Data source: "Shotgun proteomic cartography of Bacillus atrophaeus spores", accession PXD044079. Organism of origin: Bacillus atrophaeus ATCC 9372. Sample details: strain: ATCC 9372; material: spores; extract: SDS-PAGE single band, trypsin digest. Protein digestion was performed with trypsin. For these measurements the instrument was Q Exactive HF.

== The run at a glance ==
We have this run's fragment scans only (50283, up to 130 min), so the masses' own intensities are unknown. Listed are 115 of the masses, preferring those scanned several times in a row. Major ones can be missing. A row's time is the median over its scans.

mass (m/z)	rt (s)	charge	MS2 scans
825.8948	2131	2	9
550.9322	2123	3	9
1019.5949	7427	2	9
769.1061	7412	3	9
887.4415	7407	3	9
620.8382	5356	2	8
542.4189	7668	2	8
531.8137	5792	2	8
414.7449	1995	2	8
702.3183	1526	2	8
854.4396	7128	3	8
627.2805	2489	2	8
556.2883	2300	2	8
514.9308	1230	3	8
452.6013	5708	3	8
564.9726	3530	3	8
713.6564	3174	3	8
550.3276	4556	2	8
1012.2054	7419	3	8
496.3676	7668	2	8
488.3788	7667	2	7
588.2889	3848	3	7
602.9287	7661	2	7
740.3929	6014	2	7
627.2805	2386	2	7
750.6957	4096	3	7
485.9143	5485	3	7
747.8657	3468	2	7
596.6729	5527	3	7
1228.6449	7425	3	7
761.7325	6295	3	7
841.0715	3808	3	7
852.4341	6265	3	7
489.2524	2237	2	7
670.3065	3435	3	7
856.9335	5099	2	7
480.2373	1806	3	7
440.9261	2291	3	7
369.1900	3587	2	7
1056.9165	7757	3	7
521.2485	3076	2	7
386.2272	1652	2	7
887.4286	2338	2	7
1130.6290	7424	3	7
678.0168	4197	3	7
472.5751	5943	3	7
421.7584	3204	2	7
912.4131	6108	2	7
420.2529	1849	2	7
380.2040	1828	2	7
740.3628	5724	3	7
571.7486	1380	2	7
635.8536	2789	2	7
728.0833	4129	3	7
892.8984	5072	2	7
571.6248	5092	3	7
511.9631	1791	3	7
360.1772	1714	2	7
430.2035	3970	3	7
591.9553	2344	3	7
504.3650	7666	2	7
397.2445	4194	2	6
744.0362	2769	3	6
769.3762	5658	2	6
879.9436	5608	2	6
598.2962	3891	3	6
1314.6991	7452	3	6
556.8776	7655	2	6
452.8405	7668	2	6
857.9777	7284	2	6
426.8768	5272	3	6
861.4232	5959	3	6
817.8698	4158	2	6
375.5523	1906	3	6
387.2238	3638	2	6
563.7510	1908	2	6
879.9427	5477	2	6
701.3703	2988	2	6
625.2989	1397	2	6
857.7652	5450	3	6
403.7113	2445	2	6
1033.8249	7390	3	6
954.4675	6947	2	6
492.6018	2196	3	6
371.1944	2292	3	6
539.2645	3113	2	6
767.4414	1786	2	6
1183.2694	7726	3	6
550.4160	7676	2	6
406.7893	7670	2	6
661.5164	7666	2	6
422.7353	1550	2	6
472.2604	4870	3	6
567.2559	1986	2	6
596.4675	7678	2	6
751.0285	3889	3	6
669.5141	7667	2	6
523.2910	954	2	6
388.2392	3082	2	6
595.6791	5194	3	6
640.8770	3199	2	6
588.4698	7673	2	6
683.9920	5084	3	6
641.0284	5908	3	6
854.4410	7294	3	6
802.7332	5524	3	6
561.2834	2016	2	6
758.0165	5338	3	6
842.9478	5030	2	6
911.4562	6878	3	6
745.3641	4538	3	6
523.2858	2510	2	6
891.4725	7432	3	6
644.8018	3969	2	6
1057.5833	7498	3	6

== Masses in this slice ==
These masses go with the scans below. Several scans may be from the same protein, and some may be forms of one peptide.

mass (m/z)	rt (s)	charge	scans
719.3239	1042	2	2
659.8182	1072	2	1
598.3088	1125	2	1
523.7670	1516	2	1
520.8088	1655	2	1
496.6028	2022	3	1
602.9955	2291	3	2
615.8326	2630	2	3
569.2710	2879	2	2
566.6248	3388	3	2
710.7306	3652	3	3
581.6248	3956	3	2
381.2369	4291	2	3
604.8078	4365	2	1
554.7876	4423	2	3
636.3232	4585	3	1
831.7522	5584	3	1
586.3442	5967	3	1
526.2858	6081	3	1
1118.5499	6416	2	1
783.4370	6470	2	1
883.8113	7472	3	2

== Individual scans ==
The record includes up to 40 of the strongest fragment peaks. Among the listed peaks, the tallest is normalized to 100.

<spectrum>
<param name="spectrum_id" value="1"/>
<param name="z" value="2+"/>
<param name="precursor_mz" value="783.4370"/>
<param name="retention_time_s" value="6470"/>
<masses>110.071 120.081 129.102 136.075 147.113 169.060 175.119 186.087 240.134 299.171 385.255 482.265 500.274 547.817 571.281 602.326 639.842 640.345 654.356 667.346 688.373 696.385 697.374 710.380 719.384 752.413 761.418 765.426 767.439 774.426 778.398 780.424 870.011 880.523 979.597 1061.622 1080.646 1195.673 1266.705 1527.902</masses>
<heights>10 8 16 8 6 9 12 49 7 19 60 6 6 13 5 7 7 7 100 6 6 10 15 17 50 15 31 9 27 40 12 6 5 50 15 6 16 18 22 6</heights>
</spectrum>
Rank 1: no confident match

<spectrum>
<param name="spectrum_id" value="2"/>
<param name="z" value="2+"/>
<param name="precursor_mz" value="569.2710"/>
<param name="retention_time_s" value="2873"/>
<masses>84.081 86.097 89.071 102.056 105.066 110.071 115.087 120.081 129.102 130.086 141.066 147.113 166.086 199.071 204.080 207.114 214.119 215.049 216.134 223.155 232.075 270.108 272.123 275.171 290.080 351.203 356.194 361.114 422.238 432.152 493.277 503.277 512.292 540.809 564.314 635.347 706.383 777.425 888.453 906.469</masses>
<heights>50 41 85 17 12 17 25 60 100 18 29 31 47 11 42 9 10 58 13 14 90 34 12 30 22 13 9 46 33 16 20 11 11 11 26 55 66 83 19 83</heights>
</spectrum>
Rank 1: AC[Carbamidomethyl]EAAAAAFGAK
Assignment confidence: 99%
Not ruled out: none
From: Amidohydrolase amhX (BATR1942_20150, A0ABM5M4H0)
Assignments: 147.113 is y1; 275.171 is y3; 422.238 is y4; 493.277 is y5; 564.314 is y6; 635.347 is y7; 706.383 is y8; 777.425 is y9; 906.469 is y10; 232.075 is b2; 361.114 is b3; 432.152 is b4; 129.102 is y1-18; 130.086 is y1-17; 888.453 is y10-18; 204.080 is a2; 214.119 is internal AAA; 272.123 is internal EAA; 290.080 is internal C[Carbamidomethyl]E; 84.081 is imm K-17; 102.056 is imm E; 120.081 is imm F

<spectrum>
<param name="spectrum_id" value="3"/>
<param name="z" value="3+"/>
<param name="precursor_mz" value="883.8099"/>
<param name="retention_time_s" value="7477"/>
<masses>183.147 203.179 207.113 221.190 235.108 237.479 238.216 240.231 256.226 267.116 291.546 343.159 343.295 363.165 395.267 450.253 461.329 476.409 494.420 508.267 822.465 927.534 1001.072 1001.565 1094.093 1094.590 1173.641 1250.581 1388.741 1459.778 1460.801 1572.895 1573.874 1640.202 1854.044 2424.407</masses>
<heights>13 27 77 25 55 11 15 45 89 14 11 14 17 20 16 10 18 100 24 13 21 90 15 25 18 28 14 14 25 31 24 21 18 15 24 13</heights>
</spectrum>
Rank 1: unassigned

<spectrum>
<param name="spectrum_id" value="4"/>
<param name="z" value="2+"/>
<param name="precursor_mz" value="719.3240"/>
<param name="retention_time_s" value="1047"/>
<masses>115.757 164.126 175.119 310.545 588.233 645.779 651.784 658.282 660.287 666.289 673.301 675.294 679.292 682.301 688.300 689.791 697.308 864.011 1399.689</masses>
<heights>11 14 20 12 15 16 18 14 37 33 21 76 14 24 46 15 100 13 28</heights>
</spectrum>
Rank 1: unknown

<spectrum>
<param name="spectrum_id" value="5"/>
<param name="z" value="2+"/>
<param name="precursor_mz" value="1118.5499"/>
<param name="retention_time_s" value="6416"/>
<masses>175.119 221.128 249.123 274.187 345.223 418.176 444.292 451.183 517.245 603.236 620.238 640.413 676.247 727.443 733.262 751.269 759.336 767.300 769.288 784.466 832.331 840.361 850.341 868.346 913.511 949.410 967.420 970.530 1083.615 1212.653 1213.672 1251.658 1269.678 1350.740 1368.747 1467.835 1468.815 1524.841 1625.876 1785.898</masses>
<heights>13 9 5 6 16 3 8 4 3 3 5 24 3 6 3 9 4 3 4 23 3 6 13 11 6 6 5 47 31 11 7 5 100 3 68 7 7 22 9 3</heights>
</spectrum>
Rank 1: TFSDC[Carbamidomethyl]TGVVGELGEGSPVVAVR
Assignment confidence: 99%
Not ruled out: none
From: Amidohydrolase amhX (BATR1942_20150, A0ABM5M4H0)
Assignments: 175.119 is y1; 274.187 is y2; 345.223 is y3; 444.292 is y4; 640.413 is y6; 727.443 is y7; 784.466 is y8; 913.511 is y9; 970.530 is y10; 1083.615 is y11; 1212.653 is y12; 1269.678 is y13; 1368.747 is y14; 1524.841 is y16; 1625.876 is y17; 1785.898 is y18; 249.123 is b2; 451.183 is b4; 769.288 is b7; 868.346 is b8; 967.420 is b9; 1251.658 is y13-18; 1350.740 is y14-18; 751.269 is b7-18; 850.341 is b8-18; 949.410 is b9-18; 221.128 is a2; 418.176 is internal C[Carbamidomethyl]TGV

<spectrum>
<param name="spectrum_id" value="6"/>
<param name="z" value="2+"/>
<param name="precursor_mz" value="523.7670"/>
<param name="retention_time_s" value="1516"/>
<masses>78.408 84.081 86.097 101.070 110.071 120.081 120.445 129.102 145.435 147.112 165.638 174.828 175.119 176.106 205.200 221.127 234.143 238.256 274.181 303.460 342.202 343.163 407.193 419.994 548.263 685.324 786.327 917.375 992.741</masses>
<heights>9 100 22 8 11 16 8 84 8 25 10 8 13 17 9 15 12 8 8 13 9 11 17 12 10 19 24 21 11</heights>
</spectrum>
Rank 1: FTLHEGQSK
Assignment confidence: 99%
Not ruled out: none
From: YfkH (BATR1942_01555, A0ABM5LU20)
Assignments: 147.112 is y1; 234.143 is y2; 548.263 is y5; 685.324 is b6; 343.163 is b6(2+); 407.193 is b7(2+); 129.102 is y1-18; 221.127 is a2; 84.081 is imm K-17; 86.097 is imm L/I; 101.070 is imm Q; 110.071 is imm H; 120.081 is imm F

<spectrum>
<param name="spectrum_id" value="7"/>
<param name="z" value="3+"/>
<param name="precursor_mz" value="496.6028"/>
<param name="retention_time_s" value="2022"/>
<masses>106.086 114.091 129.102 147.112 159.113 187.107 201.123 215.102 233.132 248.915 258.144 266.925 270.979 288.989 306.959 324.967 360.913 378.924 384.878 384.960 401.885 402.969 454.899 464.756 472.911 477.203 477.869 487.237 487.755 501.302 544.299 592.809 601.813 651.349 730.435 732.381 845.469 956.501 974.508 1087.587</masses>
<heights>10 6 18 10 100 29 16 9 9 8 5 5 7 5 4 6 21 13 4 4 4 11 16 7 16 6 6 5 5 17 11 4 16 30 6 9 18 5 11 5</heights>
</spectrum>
Rank 1: SVVDIEDTKPKEK
Assignment confidence: 99%
Not ruled out: none
From: Morphogenetic protein associated with SpoVID (BATR1942_11685, A0ABM5LZM1)
Assignments: 147.112 is y1; 501.302 is y4; 730.435 is y6; 845.469 is y7; 974.508 is y8; 487.755 is y8(2+); 1087.587 is y9; 544.299 is y9(2+); 601.813 is y10(2+); 651.349 is y11(2+); 187.107 is b2; 129.102 is y1-18; 258.144 is y2-18; 956.501 is y8-18; 592.809 is y10-18(2+); 159.113 is a2; 215.102 is internal VD

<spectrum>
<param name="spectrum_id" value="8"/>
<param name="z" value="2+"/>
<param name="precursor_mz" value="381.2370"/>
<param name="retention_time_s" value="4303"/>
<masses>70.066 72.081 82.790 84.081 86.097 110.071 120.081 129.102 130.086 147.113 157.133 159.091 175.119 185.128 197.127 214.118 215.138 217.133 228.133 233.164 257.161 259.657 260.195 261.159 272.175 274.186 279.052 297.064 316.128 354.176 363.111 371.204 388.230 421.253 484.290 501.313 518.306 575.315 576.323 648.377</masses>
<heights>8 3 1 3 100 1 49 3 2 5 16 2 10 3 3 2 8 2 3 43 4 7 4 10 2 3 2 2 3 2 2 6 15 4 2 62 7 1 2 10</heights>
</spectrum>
Rank 1: FLGGIVR
Assignment confidence: 80%
Not ruled out: none
From: Stage V sporulation protein SpoVM (BATR1942_05700, A0ABN3Z9D8), if the peptide is right
Assignments: 175.119 is y1; 274.186 is y2; 501.313 is y5; 261.159 is b2; 257.161 is y2-17; 484.290 is y5-17; 233.164 is a2; 228.133 is internal LGG; 72.081 is imm V; 86.097 is imm L/I; 120.081 is imm F

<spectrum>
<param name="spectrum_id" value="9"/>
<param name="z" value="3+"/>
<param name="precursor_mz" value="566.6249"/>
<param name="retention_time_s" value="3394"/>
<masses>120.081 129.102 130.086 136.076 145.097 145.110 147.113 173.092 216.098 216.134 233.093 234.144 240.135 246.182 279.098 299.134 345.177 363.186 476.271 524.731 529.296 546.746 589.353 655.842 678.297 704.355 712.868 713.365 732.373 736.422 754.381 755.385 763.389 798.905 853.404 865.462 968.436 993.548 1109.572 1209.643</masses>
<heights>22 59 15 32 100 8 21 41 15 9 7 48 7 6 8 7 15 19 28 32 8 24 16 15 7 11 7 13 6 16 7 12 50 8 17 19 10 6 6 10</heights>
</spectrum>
Rank 1: TATNTTDKEFLLESK
Assignment confidence: 99%
Not ruled out: none
From: YodJ (BATR1942_08505, A0ABN3ZAT1)
Assignments: 147.113 is y1; 234.144 is y2; 363.186 is y3; 476.271 is y4; 589.353 is y5; 736.422 is y6; 865.462 is y7; 993.548 is y8; 1209.643 is y10; 655.842 is y11(2+); 712.868 is y12(2+); 763.389 is y13(2+); 798.905 is y14(2+); 173.092 is b2; 129.102 is y1-18; 130.086 is y1-17; 216.134 is y2-18; 345.177 is y3-18; 704.355 is y12-17(2+); 754.381 is y13-18(2+); 546.746 is b10-17(2+); 145.097 is a2; 216.098 is internal TN; 120.081 is imm F

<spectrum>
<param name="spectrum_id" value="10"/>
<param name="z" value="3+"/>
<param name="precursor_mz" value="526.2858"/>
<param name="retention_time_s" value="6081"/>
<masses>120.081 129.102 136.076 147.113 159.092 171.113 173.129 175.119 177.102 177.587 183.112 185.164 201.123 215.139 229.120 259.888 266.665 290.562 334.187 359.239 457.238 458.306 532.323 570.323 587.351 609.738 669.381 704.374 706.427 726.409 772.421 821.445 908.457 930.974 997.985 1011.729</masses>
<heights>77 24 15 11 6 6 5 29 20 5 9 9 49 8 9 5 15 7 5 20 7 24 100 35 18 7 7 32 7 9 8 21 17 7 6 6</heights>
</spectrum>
Rank 1: NKVDIVGFGDPIFR
Assignment confidence: 99%
Not ruled out: none
From: Spore germination receptor subunit (BATR1942_20535, A0ABM5M4J5)
Assignments: 175.119 is y1; 532.323 is y4; 266.665 is y4(2+); 704.374 is y6; 908.457 is y8; 457.238 is b4; 229.120 is b4(2+); 570.323 is b5; 669.381 is b6; 726.409 is b7; 120.081 is imm F

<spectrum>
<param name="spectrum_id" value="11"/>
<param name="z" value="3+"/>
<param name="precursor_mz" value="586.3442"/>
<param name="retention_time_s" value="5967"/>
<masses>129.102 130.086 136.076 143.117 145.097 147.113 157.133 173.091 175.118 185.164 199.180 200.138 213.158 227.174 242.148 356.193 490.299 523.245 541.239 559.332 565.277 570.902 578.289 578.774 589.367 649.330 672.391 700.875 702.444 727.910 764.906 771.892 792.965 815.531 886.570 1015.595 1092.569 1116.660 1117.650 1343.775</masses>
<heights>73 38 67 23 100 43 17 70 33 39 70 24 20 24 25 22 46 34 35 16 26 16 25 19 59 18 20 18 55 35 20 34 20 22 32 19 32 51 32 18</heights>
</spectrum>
Rank 1: TALQNITEALIVSQKK
Assignment confidence: 99%
Not ruled out: none
From: ABC transporter ATP-binding protein (BATR1942_20565, A0ABN3ZKC2)
Assignments: 147.113 is y1; 490.299 is y4; 589.367 is y5; 702.444 is y6; 815.531 is y7; 886.570 is y8; 1015.595 is y9; 1116.660 is y10; 1343.775 is y12; 672.391 is y12(2+); 792.965 is y14(2+); 173.091 is b2; 129.102 is y1-18; 130.086 is y1-17; 727.910 is y13-17(2+); 145.097 is a2; 185.164 is internal IV-28; 199.180 is internal LI-28; 213.158 is internal IV; 227.174 is internal LI; 242.148 is internal LQ; 356.193 is internal LQN

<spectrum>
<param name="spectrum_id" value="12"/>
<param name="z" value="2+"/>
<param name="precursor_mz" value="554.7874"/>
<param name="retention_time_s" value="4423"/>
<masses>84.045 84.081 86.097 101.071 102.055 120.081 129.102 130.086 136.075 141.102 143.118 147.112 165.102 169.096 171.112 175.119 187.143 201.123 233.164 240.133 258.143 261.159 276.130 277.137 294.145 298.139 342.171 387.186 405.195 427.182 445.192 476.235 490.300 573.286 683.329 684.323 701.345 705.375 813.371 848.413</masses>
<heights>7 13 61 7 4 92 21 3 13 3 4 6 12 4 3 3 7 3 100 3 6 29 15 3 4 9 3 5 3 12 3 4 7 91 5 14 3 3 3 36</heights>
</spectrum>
Rank 1: FIFQPAEEK
Assignment confidence: 99%
Not ruled out: none
From: Amidohydrolase amhX (BATR1942_20150, A0ABM5M4H0)
Assignments: 147.112 is y1; 405.195 is y3; 476.235 is y4; 573.286 is y5; 701.345 is y6; 848.413 is y7; 261.159 is b2; 129.102 is y1-18; 130.086 is y1-17; 258.143 is y2-18; 387.186 is y3-18; 683.329 is y6-18; 684.323 is y6-17; 342.171 is y6-18(2+); 233.164 is a2; 141.102 is internal PA-28; 169.096 is internal PA; 298.139 is internal PAE; 427.182 is internal PAEE; 84.045 is imm E-18; 84.081 is imm K-17; 86.097 is imm L/I; 101.071 is imm Q; 102.055 is imm E; 120.081 is imm F

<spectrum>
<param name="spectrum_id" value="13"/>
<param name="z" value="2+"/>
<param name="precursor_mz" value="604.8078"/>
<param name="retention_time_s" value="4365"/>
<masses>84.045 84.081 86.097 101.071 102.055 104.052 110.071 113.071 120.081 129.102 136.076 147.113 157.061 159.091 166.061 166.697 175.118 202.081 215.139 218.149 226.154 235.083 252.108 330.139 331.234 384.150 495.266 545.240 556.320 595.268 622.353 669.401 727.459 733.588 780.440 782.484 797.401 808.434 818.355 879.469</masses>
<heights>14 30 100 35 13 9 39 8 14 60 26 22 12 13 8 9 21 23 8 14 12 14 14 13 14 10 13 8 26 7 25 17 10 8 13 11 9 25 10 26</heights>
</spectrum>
Rank 1: SNQAWYQLAK
Assignment confidence: 99%
Not ruled out: none
From: FAD dependent oxidoreductase (BATR1942_02395, A0ABM5LUB5)
Assignments: 147.113 is y1; 218.149 is y2; 331.234 is y3; 622.353 is y5; 808.434 is y6; 879.469 is y7; 202.081 is b2; 330.139 is b3; 129.102 is y1-18; 384.150 is b4-17; 84.045 is imm Q-17; 84.081 is imm K-17; 86.097 is imm L/I; 101.071 is imm Q; 136.076 is imm Y; 159.091 is imm W

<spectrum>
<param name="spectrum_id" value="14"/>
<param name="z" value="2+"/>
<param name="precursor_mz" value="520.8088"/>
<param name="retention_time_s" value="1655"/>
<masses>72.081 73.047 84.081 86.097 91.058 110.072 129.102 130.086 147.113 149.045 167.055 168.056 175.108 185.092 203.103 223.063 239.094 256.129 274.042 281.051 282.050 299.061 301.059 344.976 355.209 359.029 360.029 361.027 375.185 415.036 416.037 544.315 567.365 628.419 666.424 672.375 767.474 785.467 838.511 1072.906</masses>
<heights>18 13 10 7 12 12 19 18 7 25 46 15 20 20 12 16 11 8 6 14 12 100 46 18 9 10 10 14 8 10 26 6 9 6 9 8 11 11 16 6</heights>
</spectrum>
Rank 1: TTATVVIAHK
Assignment confidence: 99%
Not ruled out: none
From: Spore germination receptor subunit (BATR1942_20535, A0ABM5M4J5)
Assignments: 147.113 is y1; 355.209 is y3; 567.365 is y5; 666.424 is y6; 767.474 is y7; 838.511 is y8; 203.103 is b2; 375.185 is b4; 129.102 is y1-18; 130.086 is y1-17; 185.092 is b2-18; 256.129 is b3-18; 175.108 is a2; 72.081 is imm V; 84.081 is imm K-17; 86.097 is imm L/I; 110.072 is imm H

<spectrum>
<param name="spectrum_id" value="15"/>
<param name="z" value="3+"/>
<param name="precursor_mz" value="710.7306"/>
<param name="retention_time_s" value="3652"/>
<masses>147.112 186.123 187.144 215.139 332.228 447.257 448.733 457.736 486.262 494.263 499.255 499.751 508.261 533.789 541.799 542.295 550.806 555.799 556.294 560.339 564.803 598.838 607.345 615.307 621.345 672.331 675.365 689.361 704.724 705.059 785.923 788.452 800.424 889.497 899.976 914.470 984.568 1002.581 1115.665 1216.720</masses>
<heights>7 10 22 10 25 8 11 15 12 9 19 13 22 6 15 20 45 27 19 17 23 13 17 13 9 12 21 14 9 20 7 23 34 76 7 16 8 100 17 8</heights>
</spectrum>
Rank 1: not identified

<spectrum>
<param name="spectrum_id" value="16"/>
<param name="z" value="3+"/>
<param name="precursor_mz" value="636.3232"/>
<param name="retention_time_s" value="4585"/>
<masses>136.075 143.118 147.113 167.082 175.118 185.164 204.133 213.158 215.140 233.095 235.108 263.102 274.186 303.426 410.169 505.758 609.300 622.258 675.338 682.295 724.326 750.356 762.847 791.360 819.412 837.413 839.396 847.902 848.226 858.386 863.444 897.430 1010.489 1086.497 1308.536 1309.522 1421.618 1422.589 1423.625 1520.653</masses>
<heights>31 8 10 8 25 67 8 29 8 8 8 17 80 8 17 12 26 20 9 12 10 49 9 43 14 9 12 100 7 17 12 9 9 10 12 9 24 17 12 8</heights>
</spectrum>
Rank 1: IVIGATREDDIDGYDVR
Assignment confidence: 99%
Not ruled out: none
From: FAD dependent oxidoreductase (BATR1942_02395, A0ABM5LUB5)
Assignments: 175.118 is y1; 274.186 is y2; 609.300 is y5; 724.326 is y6; 837.413 is y7; 762.847 is y13(2+); 791.360 is y14(2+); 847.902 is y15(2+); 897.430 is y16(2+); 213.158 is b2; 839.396 is y15-17(2+); 185.164 is a2; 136.075 is imm Y

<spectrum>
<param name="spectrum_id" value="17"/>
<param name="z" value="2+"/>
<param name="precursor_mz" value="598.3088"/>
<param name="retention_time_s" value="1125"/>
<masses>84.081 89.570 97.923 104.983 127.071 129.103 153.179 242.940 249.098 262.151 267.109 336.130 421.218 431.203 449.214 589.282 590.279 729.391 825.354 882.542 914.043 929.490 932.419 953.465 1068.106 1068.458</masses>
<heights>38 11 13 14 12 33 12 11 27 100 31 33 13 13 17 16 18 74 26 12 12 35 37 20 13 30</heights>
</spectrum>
Rank 1: EHSLPAATQNK
Assignment confidence: 60%
Not ruled out: none
From: Amidohydrolase amhX (BATR1942_20150, A0ABM5M4H0), if the peptide is right
Assignments: 729.391 is y7; 929.490 is y9; 267.109 is b2; 129.103 is y1-18; 249.098 is b2-18; 336.130 is b3-18; 449.214 is b4-18; 84.081 is imm K-17

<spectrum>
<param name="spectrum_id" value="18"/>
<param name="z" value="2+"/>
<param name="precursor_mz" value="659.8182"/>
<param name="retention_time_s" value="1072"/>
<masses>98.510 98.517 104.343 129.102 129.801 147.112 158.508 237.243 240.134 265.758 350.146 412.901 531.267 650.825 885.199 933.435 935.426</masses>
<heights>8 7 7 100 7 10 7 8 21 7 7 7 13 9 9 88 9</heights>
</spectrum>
Rank 1: unidentified

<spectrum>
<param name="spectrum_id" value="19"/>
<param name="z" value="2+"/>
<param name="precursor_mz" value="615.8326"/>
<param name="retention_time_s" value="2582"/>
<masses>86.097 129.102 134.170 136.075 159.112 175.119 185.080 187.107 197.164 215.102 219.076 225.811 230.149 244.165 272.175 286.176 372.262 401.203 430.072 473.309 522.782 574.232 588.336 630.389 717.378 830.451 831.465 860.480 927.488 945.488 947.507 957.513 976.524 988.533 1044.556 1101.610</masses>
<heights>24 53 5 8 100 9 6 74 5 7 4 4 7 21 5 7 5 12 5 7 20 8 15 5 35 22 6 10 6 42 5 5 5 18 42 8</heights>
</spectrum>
Against scan 7, this peptide measures about 257.14 Da lighter. Shared peaks include that scan's b2. Moved by the same mass, divided by the ion's charge: scan 7's y4 to 244.165 (y2 here), y6 to 473.309 (y4 here), y7 to 588.336 (y5 here), y8 to 717.378 (y6 here), y11(2+) to 522.782 (y9(2+) here).
Rank 1: SVVDIEDTKPK
Assignment confidence: 99%
Not ruled out: none
From: Morphogenetic protein associated with SpoVID (BATR1942_11685, A0ABM5LZM1)
Assignments: 244.165 is y2; 372.262 is y3; 473.309 is y4; 588.336 is y5; 717.378 is y6; 945.488 is y8; 1044.556 is y9; 522.782 is y9(2+); 187.107 is b2; 286.176 is b3; 401.203 is b4; 129.102 is y1-18; 159.112 is a2; 215.102 is internal VD; 230.149 is internal TK; 86.097 is imm L/I

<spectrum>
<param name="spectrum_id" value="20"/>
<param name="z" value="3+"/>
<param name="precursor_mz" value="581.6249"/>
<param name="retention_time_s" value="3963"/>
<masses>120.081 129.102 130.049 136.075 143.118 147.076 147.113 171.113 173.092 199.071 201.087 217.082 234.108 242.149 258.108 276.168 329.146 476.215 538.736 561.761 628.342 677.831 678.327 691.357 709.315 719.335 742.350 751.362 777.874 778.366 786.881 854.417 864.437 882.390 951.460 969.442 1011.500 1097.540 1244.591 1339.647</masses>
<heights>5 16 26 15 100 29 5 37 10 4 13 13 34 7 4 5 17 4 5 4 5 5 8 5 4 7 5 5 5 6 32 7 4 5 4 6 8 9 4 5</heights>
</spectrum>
Rank 1: AVAEQFKDYKDTLSQ
Assignment confidence: 99%
Not ruled out: none
From: Uncharacterized protein (BATR1942_20255, A0ABN3ZHI6)
Assignments: 147.076 is y1; 234.108 is y2; 691.357 is y6; 854.417 is y7; 969.442 is y8; 1097.540 is y9; 1244.591 is y10; 751.362 is y12(2+); 786.881 is y13(2+); 171.113 is b2; 242.149 is b3; 130.049 is y1-17; 217.082 is y2-17; 476.215 is y8-18(2+); 677.831 is y11-18(2+); 678.327 is y11-17(2+); 742.350 is y12-18(2+); 777.874 is y13-18(2+); 778.366 is y13-17(2+); 143.118 is a2; 173.092 is internal AE-28; 201.087 is internal AE; 258.108 is internal EQ; 276.168 is internal FK; 329.146 is internal AEQ; 120.081 is imm F; 136.075 is imm Y

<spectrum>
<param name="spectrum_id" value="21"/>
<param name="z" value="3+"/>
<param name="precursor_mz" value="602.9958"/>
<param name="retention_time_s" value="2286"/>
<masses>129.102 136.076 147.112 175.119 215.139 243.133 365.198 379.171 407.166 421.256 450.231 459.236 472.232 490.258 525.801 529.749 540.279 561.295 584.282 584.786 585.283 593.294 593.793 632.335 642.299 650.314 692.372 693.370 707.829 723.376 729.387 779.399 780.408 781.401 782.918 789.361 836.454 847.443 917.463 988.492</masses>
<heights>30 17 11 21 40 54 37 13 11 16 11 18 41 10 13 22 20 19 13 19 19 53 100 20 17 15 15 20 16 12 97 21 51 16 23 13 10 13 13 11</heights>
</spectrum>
Rank 1: IELQKEHSLPAATQNK
Assignment confidence: 90%
Not ruled out: none
From: Amidohydrolase amhX (BATR1942_20150, A0ABM5M4H0)
Assignments: 147.112 is y1; 490.258 is y4; 561.295 is y5; 632.335 is y6; 729.387 is y7; 365.198 is y7(2+); 782.918 is y14(2+); 847.443 is y15(2+); 243.133 is b2; 129.102 is y1-18; 215.139 is a2

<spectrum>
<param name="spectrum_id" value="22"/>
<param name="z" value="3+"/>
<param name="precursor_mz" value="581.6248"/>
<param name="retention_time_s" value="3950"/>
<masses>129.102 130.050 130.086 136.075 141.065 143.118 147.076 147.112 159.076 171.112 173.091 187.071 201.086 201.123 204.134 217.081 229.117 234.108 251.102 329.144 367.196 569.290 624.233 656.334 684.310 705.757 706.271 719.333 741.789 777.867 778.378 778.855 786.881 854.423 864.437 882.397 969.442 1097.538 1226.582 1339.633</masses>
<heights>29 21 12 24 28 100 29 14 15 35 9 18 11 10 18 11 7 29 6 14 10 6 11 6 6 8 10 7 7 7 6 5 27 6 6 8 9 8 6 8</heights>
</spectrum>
Same precursor as scan 20 and at about the same time. Recurring here: that scan's b2, y1, y2, y7, y8, y9 and y13(2+).
Rank 1: AVAEQFKDYKDTLSQ
Assignment confidence: 90%
Not ruled out: none
From: Uncharacterized protein (BATR1942_20255, A0ABN3ZHI6)
Assignments: 147.076 is y1; 234.108 is y2; 854.423 is y7; 969.442 is y8; 1097.538 is y9; 786.881 is y13(2+); 171.112 is b2; 130.050 is y1-17; 217.081 is y2-17; 1226.582 is y10-18; 777.867 is y13-18(2+); 778.378 is y13-17(2+); 143.118 is a2; 173.091 is internal AE-28; 201.086 is internal AE; 201.123 is internal LS; 329.144 is internal AEQ; 136.075 is imm Y

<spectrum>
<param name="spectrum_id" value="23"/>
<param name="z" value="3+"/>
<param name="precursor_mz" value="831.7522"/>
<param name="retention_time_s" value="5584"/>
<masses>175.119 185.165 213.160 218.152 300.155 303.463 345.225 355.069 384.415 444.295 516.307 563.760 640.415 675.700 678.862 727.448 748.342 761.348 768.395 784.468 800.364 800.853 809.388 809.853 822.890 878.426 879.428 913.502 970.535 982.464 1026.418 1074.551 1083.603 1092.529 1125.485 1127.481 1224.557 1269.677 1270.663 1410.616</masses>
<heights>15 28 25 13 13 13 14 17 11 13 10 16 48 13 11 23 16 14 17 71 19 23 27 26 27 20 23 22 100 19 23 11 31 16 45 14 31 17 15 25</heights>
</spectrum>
Relative to scan 5, the neutral mass is about 257.15 Da heavier. The peaks in common include that scan's y4, y6, y7, y8, y9, y10, y11 and y13. Moved by the same mass: scan 5's b7 to 1026.418 (b9 here), b8 to 1125.485 (b10 here), b9 to 1224.557 (b11 here).
Rank 1: TRTFSDC[Carbamidomethyl]TGVVGELGEGSPVVAVR
Assignment confidence: 99%
Not ruled out: none
From: Amidohydrolase amhX (BATR1942_20150, A0ABM5M4H0)
Assignments: 175.119 is y1; 345.225 is y3; 444.295 is y4; 640.415 is y6; 727.448 is y7; 784.468 is y8; 913.502 is y9; 970.535 is y10; 1083.603 is y11; 1269.677 is y13; 1026.418 is b9; 1125.485 is b10; 1224.557 is b11; 1410.616 is b13; 300.155 is internal GEL

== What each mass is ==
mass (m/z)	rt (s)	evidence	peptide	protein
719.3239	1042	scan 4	unknown	-
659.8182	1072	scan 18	unknown	-
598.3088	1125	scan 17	EHSLPAATQNK (uncertain)	Amidohydrolase amhX (A0ABM5M4H0), if the peptide is right
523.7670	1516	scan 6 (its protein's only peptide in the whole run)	FTLHEGQSK	YfkH (A0ABM5LU20) (rests on one peptide)
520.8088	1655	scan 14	TTATVVIAHK	Spore germination receptor subunit (A0ABM5M4J5)
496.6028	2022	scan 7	SVVDIEDTKPKEK	Morphogenetic protein associated with SpoVID (A0ABM5LZM1)
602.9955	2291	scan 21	IELQKEHSLPAATQNK	Amidohydrolase amhX (A0ABM5M4H0)
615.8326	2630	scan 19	SVVDIEDTKPK	Morphogenetic protein associated with SpoVID (A0ABM5LZM1)
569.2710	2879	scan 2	AC[Carbamidomethyl]EAAAAAFGAK	Amidohydrolase amhX (A0ABM5M4H0)
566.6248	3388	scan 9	TATNTTDKEFLLESK	YodJ (A0ABN3ZAT1)
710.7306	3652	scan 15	unknown	-
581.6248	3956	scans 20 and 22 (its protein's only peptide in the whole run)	AVAEQFKDYKDTLSQ	Uncharacterized protein (A0ABN3ZHI6) (rests on one peptide)
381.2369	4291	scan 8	FLGGIVR (uncertain)	Stage V sporulation protein SpoVM (A0ABN3Z9D8), if the peptide is right
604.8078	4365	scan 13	SNQAWYQLAK	FAD dependent oxidoreductase (A0ABM5LUB5)
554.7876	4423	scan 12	FIFQPAEEK	Amidohydrolase amhX (A0ABM5M4H0)
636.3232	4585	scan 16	IVIGATREDDIDGYDVR	FAD dependent oxidoreductase (A0ABM5LUB5)
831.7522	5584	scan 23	TRTFSDC[Carbamidomethyl]TGVVGELGEGSPVVAVR	Amidohydrolase amhX (A0ABM5M4H0)
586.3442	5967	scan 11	TALQNITEALIVSQKK	ABC transporter ATP-binding protein (A0ABN3ZKC2)
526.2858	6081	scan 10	NKVDIVGFGDPIFR	Spore germination receptor subunit (A0ABM5M4J5)
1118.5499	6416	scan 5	TFSDC[Carbamidomethyl]TGVVGELGEGSPVVAVR	Amidohydrolase amhX (A0ABM5M4H0)
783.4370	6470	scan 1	unknown	-
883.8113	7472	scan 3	unknown	-

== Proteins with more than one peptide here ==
- Scans 2, 5, 12, 21 and 23: 5 peptides of Amidohydrolase amhX (BATR1942_20150, A0ABM5M4H0). These scans cover residues 47-70, 118-126 and 260-287 of its 384 residues. Scan 17 may belong here too.
- Scans 7 and 19: 2 peptides of Morphogenetic protein associated with SpoVID (BATR1942_11685, A0ABM5LZM1). These scans cover residues 82-94 of its 405 residues.
- Scans 10 and 14: 2 peptides of Spore germination receptor subunit (BATR1942_20535, A0ABM5M4J5). These scans cover residues 133-142 and 346-359 of its 407 residues.
- Scans 13 and 16: 2 peptides of FAD dependent oxidoreductase (BATR1942_02395, A0ABM5LUB5). These scans cover residues 54-63 and 260-276 of its 374 residues.